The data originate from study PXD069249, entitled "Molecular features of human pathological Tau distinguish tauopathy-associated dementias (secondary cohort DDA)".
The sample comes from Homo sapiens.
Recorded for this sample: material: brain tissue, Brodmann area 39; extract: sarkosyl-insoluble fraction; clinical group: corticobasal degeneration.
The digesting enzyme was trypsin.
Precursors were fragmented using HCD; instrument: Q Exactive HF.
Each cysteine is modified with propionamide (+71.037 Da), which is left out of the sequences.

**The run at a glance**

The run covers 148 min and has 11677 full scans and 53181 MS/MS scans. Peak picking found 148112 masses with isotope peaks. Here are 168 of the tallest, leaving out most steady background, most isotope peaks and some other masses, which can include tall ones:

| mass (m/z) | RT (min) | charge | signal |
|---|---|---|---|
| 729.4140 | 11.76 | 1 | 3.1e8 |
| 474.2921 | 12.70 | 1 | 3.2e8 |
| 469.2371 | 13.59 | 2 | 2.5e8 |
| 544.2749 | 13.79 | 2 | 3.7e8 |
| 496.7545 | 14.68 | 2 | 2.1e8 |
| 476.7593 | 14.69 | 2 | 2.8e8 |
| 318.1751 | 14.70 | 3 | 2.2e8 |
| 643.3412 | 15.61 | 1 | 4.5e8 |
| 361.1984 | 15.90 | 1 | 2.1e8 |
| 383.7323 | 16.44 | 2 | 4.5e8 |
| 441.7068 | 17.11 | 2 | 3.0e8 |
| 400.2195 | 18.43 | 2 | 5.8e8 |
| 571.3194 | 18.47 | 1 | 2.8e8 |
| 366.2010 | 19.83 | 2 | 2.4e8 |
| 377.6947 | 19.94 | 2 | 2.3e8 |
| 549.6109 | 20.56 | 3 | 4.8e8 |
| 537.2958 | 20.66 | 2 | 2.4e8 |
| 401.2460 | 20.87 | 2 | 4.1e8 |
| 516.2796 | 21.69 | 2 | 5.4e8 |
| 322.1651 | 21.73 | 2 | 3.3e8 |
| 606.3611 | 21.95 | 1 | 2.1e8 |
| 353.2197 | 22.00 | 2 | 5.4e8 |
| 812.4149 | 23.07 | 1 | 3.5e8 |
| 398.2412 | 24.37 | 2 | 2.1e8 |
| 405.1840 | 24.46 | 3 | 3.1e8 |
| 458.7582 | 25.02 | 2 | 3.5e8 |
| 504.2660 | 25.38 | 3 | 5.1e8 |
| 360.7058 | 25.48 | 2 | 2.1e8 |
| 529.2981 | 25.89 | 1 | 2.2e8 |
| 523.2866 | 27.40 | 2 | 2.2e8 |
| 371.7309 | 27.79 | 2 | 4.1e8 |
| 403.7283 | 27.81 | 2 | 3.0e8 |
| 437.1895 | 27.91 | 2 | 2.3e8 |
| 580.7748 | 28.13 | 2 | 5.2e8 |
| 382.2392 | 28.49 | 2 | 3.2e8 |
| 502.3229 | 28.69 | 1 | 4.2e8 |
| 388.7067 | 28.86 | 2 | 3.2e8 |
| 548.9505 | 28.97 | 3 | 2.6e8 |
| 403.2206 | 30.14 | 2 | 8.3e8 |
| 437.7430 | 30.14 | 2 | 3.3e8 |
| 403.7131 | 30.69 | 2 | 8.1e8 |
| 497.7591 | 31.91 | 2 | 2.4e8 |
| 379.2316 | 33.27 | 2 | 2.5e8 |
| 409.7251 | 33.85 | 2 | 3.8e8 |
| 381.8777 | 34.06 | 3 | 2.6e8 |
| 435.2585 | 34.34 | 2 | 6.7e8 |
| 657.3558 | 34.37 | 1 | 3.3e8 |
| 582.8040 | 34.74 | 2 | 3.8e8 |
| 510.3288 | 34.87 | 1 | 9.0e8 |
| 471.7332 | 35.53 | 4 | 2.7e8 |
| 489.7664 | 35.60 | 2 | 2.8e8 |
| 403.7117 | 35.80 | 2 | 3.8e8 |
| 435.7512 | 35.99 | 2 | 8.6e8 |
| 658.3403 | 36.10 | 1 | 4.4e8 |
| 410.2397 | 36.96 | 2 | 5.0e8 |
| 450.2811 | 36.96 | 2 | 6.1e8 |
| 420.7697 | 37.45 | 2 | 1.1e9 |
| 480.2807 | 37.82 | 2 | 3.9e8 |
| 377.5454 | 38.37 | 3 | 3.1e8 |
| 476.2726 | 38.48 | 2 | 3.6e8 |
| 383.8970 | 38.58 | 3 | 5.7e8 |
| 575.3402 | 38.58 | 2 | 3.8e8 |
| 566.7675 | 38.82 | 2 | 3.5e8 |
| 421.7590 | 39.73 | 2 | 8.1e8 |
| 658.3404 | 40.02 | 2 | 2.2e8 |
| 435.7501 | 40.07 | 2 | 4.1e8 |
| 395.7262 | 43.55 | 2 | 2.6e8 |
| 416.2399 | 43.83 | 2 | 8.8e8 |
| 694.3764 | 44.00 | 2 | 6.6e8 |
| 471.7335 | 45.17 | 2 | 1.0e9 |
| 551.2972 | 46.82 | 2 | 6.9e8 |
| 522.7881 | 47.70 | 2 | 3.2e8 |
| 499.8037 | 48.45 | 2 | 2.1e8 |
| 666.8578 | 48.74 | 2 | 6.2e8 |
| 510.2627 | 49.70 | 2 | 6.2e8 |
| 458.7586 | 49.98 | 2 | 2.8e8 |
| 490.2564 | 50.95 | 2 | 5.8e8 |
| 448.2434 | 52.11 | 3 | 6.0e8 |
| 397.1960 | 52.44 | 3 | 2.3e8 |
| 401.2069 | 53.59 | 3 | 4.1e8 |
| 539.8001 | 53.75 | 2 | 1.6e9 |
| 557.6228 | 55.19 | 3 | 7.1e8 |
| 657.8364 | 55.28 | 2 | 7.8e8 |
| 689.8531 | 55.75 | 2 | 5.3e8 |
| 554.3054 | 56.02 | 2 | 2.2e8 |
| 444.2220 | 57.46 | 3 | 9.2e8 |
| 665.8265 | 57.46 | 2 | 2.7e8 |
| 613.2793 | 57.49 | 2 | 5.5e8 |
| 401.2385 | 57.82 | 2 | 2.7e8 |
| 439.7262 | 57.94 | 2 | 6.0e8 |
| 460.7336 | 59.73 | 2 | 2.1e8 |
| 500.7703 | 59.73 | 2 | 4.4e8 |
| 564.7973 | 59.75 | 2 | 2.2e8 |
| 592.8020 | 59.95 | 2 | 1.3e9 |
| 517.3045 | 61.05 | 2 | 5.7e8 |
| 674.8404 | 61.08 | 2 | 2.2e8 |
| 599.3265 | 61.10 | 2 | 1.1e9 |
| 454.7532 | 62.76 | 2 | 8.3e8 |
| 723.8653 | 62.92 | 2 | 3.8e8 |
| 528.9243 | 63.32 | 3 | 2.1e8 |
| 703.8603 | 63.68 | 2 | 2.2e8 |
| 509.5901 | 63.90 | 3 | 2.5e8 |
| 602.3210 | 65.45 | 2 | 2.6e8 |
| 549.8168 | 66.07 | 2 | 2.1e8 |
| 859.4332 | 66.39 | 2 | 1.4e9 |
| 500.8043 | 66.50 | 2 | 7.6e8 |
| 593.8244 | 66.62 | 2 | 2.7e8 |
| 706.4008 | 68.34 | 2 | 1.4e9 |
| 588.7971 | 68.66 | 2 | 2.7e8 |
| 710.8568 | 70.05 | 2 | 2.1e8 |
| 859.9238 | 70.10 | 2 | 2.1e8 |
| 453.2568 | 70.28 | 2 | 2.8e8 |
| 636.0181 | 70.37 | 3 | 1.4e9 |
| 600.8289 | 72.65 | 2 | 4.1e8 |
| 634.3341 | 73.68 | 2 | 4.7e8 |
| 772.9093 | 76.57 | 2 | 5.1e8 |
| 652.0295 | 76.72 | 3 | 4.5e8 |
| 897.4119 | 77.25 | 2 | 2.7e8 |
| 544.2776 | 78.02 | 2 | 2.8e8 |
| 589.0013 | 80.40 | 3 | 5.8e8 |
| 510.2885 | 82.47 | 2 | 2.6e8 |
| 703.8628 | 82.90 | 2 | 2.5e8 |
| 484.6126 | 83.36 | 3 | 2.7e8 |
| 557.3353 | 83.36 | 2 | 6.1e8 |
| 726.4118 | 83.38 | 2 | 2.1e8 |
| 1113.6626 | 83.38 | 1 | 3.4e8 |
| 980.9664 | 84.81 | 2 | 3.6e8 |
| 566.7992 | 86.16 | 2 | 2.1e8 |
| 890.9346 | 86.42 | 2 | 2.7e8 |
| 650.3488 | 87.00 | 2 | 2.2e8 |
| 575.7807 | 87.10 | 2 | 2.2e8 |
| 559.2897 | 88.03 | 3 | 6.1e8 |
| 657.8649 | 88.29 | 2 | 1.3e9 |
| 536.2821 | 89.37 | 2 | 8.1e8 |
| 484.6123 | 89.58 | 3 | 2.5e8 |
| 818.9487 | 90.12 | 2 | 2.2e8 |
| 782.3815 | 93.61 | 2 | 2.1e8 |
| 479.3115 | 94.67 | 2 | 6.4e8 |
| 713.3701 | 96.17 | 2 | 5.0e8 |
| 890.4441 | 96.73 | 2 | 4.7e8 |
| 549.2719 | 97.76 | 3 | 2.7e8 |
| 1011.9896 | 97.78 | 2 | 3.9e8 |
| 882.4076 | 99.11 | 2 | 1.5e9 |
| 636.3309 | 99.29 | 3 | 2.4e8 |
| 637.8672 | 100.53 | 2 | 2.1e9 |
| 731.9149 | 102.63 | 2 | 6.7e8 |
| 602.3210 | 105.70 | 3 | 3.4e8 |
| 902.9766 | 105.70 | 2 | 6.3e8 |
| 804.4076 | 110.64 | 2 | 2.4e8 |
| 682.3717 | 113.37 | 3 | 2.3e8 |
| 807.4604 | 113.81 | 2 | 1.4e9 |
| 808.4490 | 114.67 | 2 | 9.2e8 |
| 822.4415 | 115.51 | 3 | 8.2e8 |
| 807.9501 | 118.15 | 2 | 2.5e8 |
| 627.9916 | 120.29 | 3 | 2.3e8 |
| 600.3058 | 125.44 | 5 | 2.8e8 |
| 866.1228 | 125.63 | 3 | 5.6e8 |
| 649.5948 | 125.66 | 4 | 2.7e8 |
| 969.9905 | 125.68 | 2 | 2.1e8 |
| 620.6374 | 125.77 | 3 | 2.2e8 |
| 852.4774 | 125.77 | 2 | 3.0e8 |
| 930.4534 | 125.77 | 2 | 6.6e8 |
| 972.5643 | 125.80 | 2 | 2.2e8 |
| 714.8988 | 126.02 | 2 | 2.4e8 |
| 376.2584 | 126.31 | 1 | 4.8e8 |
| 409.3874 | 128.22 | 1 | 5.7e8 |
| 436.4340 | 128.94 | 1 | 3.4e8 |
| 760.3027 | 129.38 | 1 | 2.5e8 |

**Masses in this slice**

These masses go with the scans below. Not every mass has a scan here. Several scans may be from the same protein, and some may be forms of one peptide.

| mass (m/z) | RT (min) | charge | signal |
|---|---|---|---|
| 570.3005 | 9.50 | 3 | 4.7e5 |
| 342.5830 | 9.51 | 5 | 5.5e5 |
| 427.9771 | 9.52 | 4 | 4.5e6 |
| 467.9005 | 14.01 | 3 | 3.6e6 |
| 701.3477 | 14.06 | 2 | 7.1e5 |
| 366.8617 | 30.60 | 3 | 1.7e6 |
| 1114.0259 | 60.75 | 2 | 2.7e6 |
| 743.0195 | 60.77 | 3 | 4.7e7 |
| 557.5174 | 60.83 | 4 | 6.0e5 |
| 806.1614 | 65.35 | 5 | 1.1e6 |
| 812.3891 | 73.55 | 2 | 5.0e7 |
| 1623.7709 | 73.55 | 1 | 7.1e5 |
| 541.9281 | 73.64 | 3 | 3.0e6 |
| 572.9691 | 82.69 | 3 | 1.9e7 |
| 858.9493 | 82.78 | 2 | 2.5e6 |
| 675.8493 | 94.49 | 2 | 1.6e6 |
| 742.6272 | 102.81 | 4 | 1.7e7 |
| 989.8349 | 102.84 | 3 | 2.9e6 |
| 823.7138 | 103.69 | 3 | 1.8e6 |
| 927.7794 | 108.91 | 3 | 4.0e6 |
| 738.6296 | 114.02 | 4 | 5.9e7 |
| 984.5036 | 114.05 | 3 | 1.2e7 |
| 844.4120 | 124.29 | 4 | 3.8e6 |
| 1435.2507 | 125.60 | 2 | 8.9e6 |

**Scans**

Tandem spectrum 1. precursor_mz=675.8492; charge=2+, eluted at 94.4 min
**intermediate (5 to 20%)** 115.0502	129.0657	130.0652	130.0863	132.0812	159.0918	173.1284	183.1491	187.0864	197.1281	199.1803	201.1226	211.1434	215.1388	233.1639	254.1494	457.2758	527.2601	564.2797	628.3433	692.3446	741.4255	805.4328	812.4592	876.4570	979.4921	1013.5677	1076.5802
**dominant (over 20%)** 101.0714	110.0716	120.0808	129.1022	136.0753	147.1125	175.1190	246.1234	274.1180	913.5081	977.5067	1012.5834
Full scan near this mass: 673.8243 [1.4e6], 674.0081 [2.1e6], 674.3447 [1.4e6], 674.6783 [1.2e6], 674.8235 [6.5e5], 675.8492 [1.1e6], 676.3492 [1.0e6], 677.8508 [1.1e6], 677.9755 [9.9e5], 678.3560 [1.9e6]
Rank 1: SWVTALQLM[Oxidation]ER via the M+1 peak
Est. probability: 0.99
From: Alpha-mannosidase 2C1 (MAN2C1, Q9NTJ4)
Explained peaks:
101.0714 imm Q
159.0918 imm W
175.1190 y1
246.1234 a2
274.1180 b2
527.2601 b5-H2O
564.2797 y4
628.3433 y5-CH4SO
692.3446 y5
741.4255 y6-CH4SO
805.4328 y6
812.4592 y7-CH4SO
876.4570 y7
913.5081 y8-CH4SO
977.5067 y8
1012.5834 y9-CH4SO
1076.5802 y9

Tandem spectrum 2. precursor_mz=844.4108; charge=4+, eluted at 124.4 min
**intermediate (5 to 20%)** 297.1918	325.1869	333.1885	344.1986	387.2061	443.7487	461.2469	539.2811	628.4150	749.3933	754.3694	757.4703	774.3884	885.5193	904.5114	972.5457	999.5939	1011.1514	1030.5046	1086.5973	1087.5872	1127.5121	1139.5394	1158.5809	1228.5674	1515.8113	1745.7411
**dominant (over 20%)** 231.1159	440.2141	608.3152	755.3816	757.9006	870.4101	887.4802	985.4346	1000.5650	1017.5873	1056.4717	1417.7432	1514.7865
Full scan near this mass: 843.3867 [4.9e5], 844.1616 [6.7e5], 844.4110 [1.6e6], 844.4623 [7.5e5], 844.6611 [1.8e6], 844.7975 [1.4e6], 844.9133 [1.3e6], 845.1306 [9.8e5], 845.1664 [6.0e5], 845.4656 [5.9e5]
Rank 1: MVIPGGIDVNTYLQKPSQGM[Oxidation]TAADDFFQGTR via the M+1 peak
Est. probability: 0.65
Competing matches: MVIPGGIDVNTYLQKPSQ[Deamidated]GM[Oxidation]TAADDFFQGTR - 0.15
From: Dihydropyrimidinase-related protein 1 (CRMP1, Q14194), if the peptide is right
Explained peaks (best match):
231.1159 b2
325.1869 IPGG internal
333.1885 y3
344.1986 b3
440.2141 PGGID internal
461.2469 y4
539.2811 PGGIDV internal
608.3152 y5
755.3816 y6
870.4101 y7
985.4346 y8
1056.4717 y9
1127.5121 y10
1228.5674 y11

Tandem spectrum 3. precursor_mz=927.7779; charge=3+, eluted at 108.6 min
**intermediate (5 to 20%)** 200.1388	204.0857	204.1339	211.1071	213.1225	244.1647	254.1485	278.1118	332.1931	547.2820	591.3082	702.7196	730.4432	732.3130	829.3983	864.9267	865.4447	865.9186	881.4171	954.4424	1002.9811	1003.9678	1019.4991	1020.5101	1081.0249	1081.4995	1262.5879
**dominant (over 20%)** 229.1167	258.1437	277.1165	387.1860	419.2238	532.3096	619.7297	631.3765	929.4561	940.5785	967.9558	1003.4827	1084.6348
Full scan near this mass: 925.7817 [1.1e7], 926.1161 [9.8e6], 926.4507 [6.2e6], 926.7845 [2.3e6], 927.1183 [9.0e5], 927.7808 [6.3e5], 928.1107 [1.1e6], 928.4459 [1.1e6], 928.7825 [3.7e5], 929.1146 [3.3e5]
Rank 1: SAVEYNIFEGM[Oxidation]ECHGSPLVVISQGK
Est. probability: 0.99
From: Dihydropyrimidinase-related protein 1 (CRMP1, Q14194)
Explained peaks:
204.1339 y2
211.1071 VE-H2O internal
229.1167 VE internal
258.1437 b3
277.1165 FE internal
278.1118 YN internal
332.1931 y3
387.1860 b4
419.2238 y4
532.3096 y5
631.3765 y6
730.4432 y7
864.9267 y16 2+
929.4561 y17 2+
940.5785 y9
1002.9811 y18 2+
1003.4827 y18 2+ isotope
1084.6348 y11
1262.5879 y22 2+

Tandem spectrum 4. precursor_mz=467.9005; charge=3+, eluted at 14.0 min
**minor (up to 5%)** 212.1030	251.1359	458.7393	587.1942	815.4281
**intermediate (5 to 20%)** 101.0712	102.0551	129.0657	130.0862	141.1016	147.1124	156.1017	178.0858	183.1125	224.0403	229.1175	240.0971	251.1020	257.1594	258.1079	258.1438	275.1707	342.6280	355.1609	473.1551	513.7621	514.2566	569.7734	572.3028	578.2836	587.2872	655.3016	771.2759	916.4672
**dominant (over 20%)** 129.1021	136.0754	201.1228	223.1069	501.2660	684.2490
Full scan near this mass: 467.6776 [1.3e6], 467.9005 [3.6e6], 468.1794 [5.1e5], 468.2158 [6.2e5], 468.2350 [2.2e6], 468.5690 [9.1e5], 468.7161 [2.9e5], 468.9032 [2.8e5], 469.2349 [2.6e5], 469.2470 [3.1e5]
Rank 1: DLEQTDKAPEQK
Est. probability: 0.99
From: Microtubule-associated protein 1A (MAP1A, P78559)
Explained peaks:
101.0712 imm Q
102.0551 imm E
129.1021 y1-H2O
130.0862 y1-NH3
147.1124 y1
201.1228 a2
229.1175 b2
240.0971 EQ-H2O internal
251.1359 y4 2+
257.1594 y2-H2O
258.1079 EQ internal
258.1438 y2-NH3
275.1707 y2
355.1609 PEQ internal
458.7393 y8 2+
501.2660 y4
513.7621 y9-H2O 2+
514.2566 y9-NH3 2+
572.3028 y5
578.2836 y10-H2O 2+
587.2872 y10 2+
815.4281 y7
916.4672 y8

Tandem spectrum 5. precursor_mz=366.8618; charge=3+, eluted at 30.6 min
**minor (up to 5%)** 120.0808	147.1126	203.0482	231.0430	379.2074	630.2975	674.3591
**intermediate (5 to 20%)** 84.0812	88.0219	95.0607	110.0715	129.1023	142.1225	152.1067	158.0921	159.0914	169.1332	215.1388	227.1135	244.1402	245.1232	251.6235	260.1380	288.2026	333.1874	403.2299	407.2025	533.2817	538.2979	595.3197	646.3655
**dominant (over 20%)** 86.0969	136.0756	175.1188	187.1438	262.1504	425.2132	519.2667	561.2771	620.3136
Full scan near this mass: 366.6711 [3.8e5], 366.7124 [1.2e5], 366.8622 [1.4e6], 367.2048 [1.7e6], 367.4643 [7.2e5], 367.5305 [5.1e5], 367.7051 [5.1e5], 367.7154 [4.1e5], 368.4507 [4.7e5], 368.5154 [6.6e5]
Rank 1: SRYPGLYSR
Est. probability: 0.99
From: Alpha-mannosidase 2C1 (MAN2C1, Q9NTJ4)
Explained peaks:
86.0969 imm L/I
136.0756 imm Y
158.0921 y1-NH3
175.1188 y1
227.1135 b2-NH3
244.1402 b2
245.1232 y2-NH3
262.1504 y2
379.2074 a3
407.2025 b3
425.2132 y3
533.2817 a5
538.2979 y4
561.2771 b5
595.3197 y5
646.3655 a6
674.3591 b6

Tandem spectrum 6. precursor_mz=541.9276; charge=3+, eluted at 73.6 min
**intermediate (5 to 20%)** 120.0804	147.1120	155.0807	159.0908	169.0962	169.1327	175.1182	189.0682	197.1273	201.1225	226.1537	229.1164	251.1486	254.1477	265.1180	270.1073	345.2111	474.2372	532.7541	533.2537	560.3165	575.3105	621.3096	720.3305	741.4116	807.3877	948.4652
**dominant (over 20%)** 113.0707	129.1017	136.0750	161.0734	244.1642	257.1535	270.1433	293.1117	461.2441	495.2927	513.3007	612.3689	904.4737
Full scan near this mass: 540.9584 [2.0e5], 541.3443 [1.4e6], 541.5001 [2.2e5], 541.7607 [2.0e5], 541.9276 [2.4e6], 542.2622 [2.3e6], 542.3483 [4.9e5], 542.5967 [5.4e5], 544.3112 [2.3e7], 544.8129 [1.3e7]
Rank 1: GMYDGPVYEVPATPK
Est. probability: 0.99
From: Dihydropyrimidinase-related protein 1 (CRMP1, Q14194)
Explained peaks:
129.1017 y1-H2O
136.0750 imm Y
147.1120 y1
155.0807 GP internal
161.0734 a2
169.0962 PA internal
169.1327 PV-CO internal
189.0682 b2
197.1273 PV internal
201.1225 EV-CO internal
226.1537 y2-H2O
229.1164 EV internal
244.1642 y2
254.1477 GPV internal
257.1535 y5 2+
265.1180 YE-CO internal
270.1073 DGP internal
270.1433 PAT internal
293.1117 YE internal
345.2111 y3
495.2927 y5-H2O
513.3007 y5
612.3689 y6
741.4116 y7
904.4737 y8

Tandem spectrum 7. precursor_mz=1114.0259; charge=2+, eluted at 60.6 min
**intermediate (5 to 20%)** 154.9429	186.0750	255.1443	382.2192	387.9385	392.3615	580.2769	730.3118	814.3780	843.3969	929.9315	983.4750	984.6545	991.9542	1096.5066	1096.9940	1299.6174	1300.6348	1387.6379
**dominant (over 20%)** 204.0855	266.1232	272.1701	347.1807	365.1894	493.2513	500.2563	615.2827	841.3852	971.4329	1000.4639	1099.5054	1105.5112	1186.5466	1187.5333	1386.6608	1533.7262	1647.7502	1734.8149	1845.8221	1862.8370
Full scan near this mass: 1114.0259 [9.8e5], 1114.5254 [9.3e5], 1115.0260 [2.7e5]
Rank 1: NLHQSNFSLSGAQIDDNNPR
Est. probability: 0.99
From: Dihydropyrimidinase-related protein 1 (CRMP1, Q14194)
Explained peaks:
255.1443 y2-NH3
266.1232 HQ internal
272.1701 y2
347.1807 b3-H2O
365.1894 b3
493.2513 b4
500.2563 y4
580.2769 b5
615.2827 y5
730.3118 y6
841.3852 b7
843.3969 y7
991.9542 y18-NH3 2+
1000.4639 y18 2+
1099.5054 y10
1105.5112 p-NH3 2+
1186.5466 y11
1299.6174 y12
1386.6608 y13
1533.7262 y14
1647.7502 y15
1734.8149 y16
1845.8221 y17-NH3
1862.8370 y17

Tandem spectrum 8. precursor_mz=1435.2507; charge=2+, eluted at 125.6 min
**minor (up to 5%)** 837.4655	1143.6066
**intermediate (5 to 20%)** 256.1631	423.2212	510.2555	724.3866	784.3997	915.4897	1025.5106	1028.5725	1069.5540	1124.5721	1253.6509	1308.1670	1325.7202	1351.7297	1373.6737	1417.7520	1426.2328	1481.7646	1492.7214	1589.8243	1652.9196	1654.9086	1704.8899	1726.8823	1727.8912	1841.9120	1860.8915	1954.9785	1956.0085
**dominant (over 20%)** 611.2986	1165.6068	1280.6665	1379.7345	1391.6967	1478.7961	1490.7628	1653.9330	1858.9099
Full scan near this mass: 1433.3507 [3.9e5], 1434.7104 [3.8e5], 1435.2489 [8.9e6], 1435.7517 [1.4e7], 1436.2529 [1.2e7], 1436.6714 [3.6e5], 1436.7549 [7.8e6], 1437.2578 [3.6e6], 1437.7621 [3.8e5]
Rank 1: AALVGGTTMIIDHVVPEPGSSLLTSFEK
Est. probability: 0.90
From: Dihydropyrimidinase-related protein 1 (CRMP1, Q14194)
Explained peaks:
256.1631 b3
423.2212 y3
510.2555 y4
611.2986 y5
724.3866 y6
784.3997 b9-H2O
837.4655 y7
915.4897 b10
1028.5725 b11
1143.6066 b12
1165.6068 y11
1280.6665 b13
1351.7297 a14
1373.6737 y13-H2O
1379.7345 b14
1391.6967 y13
1426.2328 p-H2O 2+
1478.7961 b15
1490.7628 y14
1589.8243 y15
1704.8899 b17
1726.8823 y16
1727.8912 y16 isotope
1841.9120 y17
1954.9785 y18

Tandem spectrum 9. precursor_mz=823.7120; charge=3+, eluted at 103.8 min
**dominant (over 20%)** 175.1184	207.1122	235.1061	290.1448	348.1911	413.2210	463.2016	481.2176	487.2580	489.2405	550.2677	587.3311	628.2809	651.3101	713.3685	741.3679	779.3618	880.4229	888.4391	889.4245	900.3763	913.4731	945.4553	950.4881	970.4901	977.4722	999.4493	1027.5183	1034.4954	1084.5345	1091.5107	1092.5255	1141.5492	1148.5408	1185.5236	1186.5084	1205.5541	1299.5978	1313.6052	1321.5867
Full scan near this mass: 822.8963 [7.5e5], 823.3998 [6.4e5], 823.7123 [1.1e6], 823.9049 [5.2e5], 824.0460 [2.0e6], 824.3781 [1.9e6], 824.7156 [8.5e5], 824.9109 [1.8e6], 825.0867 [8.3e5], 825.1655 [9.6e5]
Rank 1: ANHSAFLFGFGDGGGGPTQTM[Oxidation]LDR
Est. probability: 0.99
From: Alpha-mannosidase 2C1 (MAN2C1, Q9NTJ4)
Explained peaks:
175.1184 y1
290.1448 y2
463.2016 b5-H2O
481.2176 b5
489.2405 y8 2+
550.2677 y4
628.2809 b6
651.3101 y5
713.3685 a7
741.3679 b7
779.3618 y6
880.4229 y7
888.4391 b8
913.4731 y8-CH4SO
945.4553 b9
970.4901 y9-CH4SO
977.4722 y8
1027.5183 y10-CH4SO
1034.4954 y9
1084.5345 y11-CH4SO
1091.5107 y10
1092.5255 b10
1148.5408 y11
1205.5541 y12
1313.6052 y14-CH4SO
1321.5867 b13

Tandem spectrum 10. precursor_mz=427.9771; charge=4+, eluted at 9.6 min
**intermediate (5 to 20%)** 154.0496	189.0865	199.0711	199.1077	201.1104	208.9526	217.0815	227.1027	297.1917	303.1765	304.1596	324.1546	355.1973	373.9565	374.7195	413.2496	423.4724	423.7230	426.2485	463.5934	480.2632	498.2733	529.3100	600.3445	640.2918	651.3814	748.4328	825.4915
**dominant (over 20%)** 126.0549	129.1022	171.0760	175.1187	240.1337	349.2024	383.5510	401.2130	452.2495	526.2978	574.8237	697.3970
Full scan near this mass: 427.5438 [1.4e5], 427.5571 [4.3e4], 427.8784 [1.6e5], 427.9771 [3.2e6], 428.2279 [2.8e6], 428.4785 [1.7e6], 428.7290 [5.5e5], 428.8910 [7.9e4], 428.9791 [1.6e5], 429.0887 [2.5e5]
Rank 1: ESSEKPPEKPAKPER
Est. probability: 0.99
From: Microtubule-associated protein 1A (MAP1A, P78559)
Explained peaks:
175.1187 y1
189.0865 a2
199.0711 b2-H2O
199.1077 PE-CO internal
201.1104 y3 2+
217.0815 b2
227.1027 PE internal
297.1917 KPA internal
304.1596 y2
324.1546 PPE internal
349.2024 y6 2+
355.1973 EKP internal
373.9565 y13 4+
383.5510 y10 3+
401.2130 y3
413.2496 y7 2+
423.4724 p-H2O 4+
423.7230 p-NH3 4+
426.2485 y11 3+
452.2495 EKPP internal
498.2733 y13 3+
526.2978 y9 2+
529.3100 y4
574.8237 y10 2+
600.3445 y5
640.2918 b6-H2O
651.3814 PEKPAK internal
697.3970 y6
825.4915 y7

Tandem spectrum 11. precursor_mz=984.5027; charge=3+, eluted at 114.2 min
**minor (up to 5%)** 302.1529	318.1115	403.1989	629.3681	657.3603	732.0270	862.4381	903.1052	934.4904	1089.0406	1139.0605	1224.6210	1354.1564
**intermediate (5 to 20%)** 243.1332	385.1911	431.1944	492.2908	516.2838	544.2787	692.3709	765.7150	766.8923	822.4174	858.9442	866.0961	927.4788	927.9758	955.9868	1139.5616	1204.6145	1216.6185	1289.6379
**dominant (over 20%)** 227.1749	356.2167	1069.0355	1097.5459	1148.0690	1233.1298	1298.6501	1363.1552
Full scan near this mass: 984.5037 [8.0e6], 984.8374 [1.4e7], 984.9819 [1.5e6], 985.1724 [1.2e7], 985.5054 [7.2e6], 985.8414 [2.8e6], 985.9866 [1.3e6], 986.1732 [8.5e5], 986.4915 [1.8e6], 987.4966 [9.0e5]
Rank 1: ILEMGITGPEGHALSRPEELEAEAVFR
Est. probability: 0.99
From: Dihydropyrimidinase-related protein 1 (CRMP1, Q14194)
Explained peaks:
227.1749 b2
243.1332 LE internal
302.1529 MGI internal
318.1115 EMG internal
356.2167 b3
403.1989 MGIT internal
431.1944 LEMG internal
492.2908 y4
516.2838 a5
544.2787 b5
629.3681 a6
657.3603 b6
692.3709 y6
766.8923 y13 2+
858.9442 y15 2+
866.0961 y24 3+
927.4788 y16 2+
927.9758 y16 2+ isotope
934.4904 y8
955.9868 y17 2+
1069.0355 y19 2+
1089.0406 y20-NH3 2+
1097.5459 y20 2+
1139.0605 y21-H2O 2+
1139.5616 y21-NH3 2+
1148.0690 y21 2+
1204.6145 y22 2+
1224.6210 y23-NH3 2+
1233.1298 y23 2+
1289.6379 y11
1298.6501 y24 2+
1354.1564 y25-H2O 2+
1363.1552 y25 2+

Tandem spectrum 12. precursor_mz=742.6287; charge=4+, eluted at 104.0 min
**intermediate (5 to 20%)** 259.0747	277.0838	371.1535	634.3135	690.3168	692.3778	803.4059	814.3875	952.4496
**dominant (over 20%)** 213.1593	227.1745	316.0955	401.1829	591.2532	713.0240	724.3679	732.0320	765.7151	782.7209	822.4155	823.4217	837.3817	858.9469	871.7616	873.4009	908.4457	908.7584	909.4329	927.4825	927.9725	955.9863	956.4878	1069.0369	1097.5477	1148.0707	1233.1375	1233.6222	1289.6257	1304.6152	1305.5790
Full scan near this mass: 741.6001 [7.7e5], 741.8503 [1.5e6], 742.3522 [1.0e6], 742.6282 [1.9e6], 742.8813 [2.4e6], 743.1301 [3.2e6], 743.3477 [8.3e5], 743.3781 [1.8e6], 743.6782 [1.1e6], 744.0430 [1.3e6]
Relative to scan 11, the neutral mass is about 16.00 Da heavier. The peaks in common include scan 11's y11, y15 2+, y16 2+, y17 2+, y19 2+, y20 2+, y21 2+ and y23 2+.
Rank 1: ILEM[Oxidation]GITGPEGHALSRPEELEAEAVFR
Est. probability: 0.90
From: Dihydropyrimidinase-related protein 1 (CRMP1, Q14194)
Explained peaks:
227.1745 b2
259.0747 EM[Oxidation]-H2O internal
277.0838 EM[Oxidation] internal
692.3778 y6
713.0240 y19 3+
732.0320 y20 3+
765.7151 y21 3+
803.4059 y22 3+
822.4155 y23 3+
823.4217 y14 2+
858.9469 y15 2+
927.4825 y16 2+
955.9863 y17 2+
956.4878 y17 2+ isotope
1069.0369 y19 2+
1097.5477 y20 2+
1148.0707 y21 2+
1233.1375 y23 2+
1289.6257 y11
1304.6152 b13-H2O

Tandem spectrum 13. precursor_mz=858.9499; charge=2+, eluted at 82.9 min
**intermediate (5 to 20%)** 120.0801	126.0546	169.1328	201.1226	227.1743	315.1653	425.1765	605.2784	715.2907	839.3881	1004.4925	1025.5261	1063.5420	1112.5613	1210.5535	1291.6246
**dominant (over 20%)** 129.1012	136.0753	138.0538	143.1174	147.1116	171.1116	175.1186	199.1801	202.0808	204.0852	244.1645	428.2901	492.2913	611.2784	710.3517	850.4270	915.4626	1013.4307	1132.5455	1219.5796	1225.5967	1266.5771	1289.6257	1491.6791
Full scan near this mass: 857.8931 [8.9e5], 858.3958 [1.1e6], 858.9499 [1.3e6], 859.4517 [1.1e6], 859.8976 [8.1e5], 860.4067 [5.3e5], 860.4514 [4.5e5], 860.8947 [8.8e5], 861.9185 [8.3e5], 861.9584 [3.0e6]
Rank 1: ALSRPEELEAEAVFR
Est. probability: 0.85
From: Dihydropyrimidinase-related protein 1 (CRMP1, Q14194)
Explained peaks:
120.0801 imm F
175.1186 y1
244.1645 a3
492.2913 y4
850.4270 p-NH3 2+
1025.5261 b9
1063.5420 y9
1225.5967 b11
1289.6257 y11

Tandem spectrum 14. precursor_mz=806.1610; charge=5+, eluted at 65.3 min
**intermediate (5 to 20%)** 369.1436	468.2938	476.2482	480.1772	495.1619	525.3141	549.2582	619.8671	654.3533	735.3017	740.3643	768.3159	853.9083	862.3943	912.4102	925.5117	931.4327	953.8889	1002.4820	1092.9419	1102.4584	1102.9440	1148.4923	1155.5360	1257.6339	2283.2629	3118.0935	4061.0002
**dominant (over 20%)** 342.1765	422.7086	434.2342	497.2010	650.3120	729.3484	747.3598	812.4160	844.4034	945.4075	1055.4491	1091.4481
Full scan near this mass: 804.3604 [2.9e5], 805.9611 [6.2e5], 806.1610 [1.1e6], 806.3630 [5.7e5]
Rank 1: EEMGHLMQ[Deamidated]AEDTSHHTAPMSVPEPHAATASPPTDGTTR via the M+1 peak
Est. probability: 0.45
Competing matches: EEMGHLMQAEDTSHHTAPMSVPEPHAATASPPTDGTTR via the M+2 peak - 0.15
A deamidated peptide is hard to tell from a heavier isotope of the unmodified one.
From: Microtubule-associated protein 1A (MAP1A, P78559), if the peptide is right
Explained peaks (best match):
422.7086 y8 2+
434.2342 y4
549.2582 y5
650.3120 y6
729.3484 y7-H2O
740.3643 y15 2+
747.3598 y7
844.4034 y8
931.4327 y9
953.8889 b17 2+
1002.4820 y10
1102.4584 b20-H2O 2+
1102.9440 b20-NH3 2+

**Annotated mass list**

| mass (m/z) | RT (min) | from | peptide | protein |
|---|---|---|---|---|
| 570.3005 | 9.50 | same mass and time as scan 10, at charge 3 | ESSEKPPEKPAKPER | MAP1A |
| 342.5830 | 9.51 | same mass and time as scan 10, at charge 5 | ESSEKPPEKPAKPER | MAP1A |
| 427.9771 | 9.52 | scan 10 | ESSEKPPEKPAKPER | MAP1A |
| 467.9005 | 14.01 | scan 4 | DLEQTDKAPEQK | MAP1A |
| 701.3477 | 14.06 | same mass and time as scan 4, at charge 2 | DLEQTDKAPEQK | MAP1A |
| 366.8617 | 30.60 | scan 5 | SRYPGLYSR | MAN2C1 |
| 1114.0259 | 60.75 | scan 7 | NLHQSNFSLSGAQIDDNNPR | CRMP1 |
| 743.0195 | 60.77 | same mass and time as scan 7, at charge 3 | NLHQSNFSLSGAQIDDNNPR | CRMP1 |
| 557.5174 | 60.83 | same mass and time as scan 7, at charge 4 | NLHQSNFSLSGAQIDDNNPR | CRMP1 |
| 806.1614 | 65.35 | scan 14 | EEMGHLMQ[Deamidated]AEDTSHHTAPMSVPEPHAATASPPTDGTTR via the M+1 peak (only a guess) | MAP1A, if the peptide is right |
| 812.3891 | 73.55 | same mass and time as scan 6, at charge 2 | GMYDGPVYEVPATPK | CRMP1 |
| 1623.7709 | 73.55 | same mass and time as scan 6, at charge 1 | GMYDGPVYEVPATPK | CRMP1 |
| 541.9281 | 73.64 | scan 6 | GMYDGPVYEVPATPK | CRMP1 |
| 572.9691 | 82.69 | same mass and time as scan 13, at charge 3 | ALSRPEELEAEAVFR | CRMP1 |
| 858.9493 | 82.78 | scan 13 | ALSRPEELEAEAVFR | CRMP1 |
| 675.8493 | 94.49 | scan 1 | SWVTALQLM[Oxidation]ER via the M+1 peak | MAN2C1 |
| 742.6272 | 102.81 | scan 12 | ILEM[Oxidation]GITGPEGHALSRPEELEAEAVFR | CRMP1 |
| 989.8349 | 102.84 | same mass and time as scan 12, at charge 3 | ILEM[Oxidation]GITGPEGHALSRPEELEAEAVFR | CRMP1 |
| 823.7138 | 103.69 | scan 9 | ANHSAFLFGFGDGGGGPTQTM[Oxidation]LDR | MAN2C1 |
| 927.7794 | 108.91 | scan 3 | SAVEYNIFEGM[Oxidation]ECHGSPLVVISQGK | CRMP1 |
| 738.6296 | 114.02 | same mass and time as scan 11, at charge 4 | ILEMGITGPEGHALSRPEELEAEAVFR | CRMP1 |
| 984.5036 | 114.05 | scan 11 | ILEMGITGPEGHALSRPEELEAEAVFR | CRMP1 |
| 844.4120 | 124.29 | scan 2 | MVIPGGIDVNTYLQKPSQGM[Oxidation]TAADDFFQGTR via the M+1 peak (uncertain) | CRMP1, if the peptide is right |
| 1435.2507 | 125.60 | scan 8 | AALVGGTTMIIDHVVPEPGSSLLTSFEK | CRMP1 |

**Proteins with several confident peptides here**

- Scans 1, 5 and 9: 3 peptides of Alpha-mannosidase 2C1 (MAN2C1, Q9NTJ4). These scans cover residues 279-289, 308-316 and 452-475 of its 1040 residues.
- Scans 3, 6, 7, 8, 11, 12 and 13: 6 peptides of Dihydropyrimidinase-related protein 1 (CRMP1, Q14194). These scans cover residues 95-122, 212-238, 427-451, 497-511 and 533-552 of its 572 residues. Scan 2 may belong here too.
- Scans 4 and 10: 2 peptides of Microtubule-associated protein 1A (MAP1A, P78559). These scans cover residues 365-379 and 1522-1533 of its 2803 residues. Scan 14 may belong here too.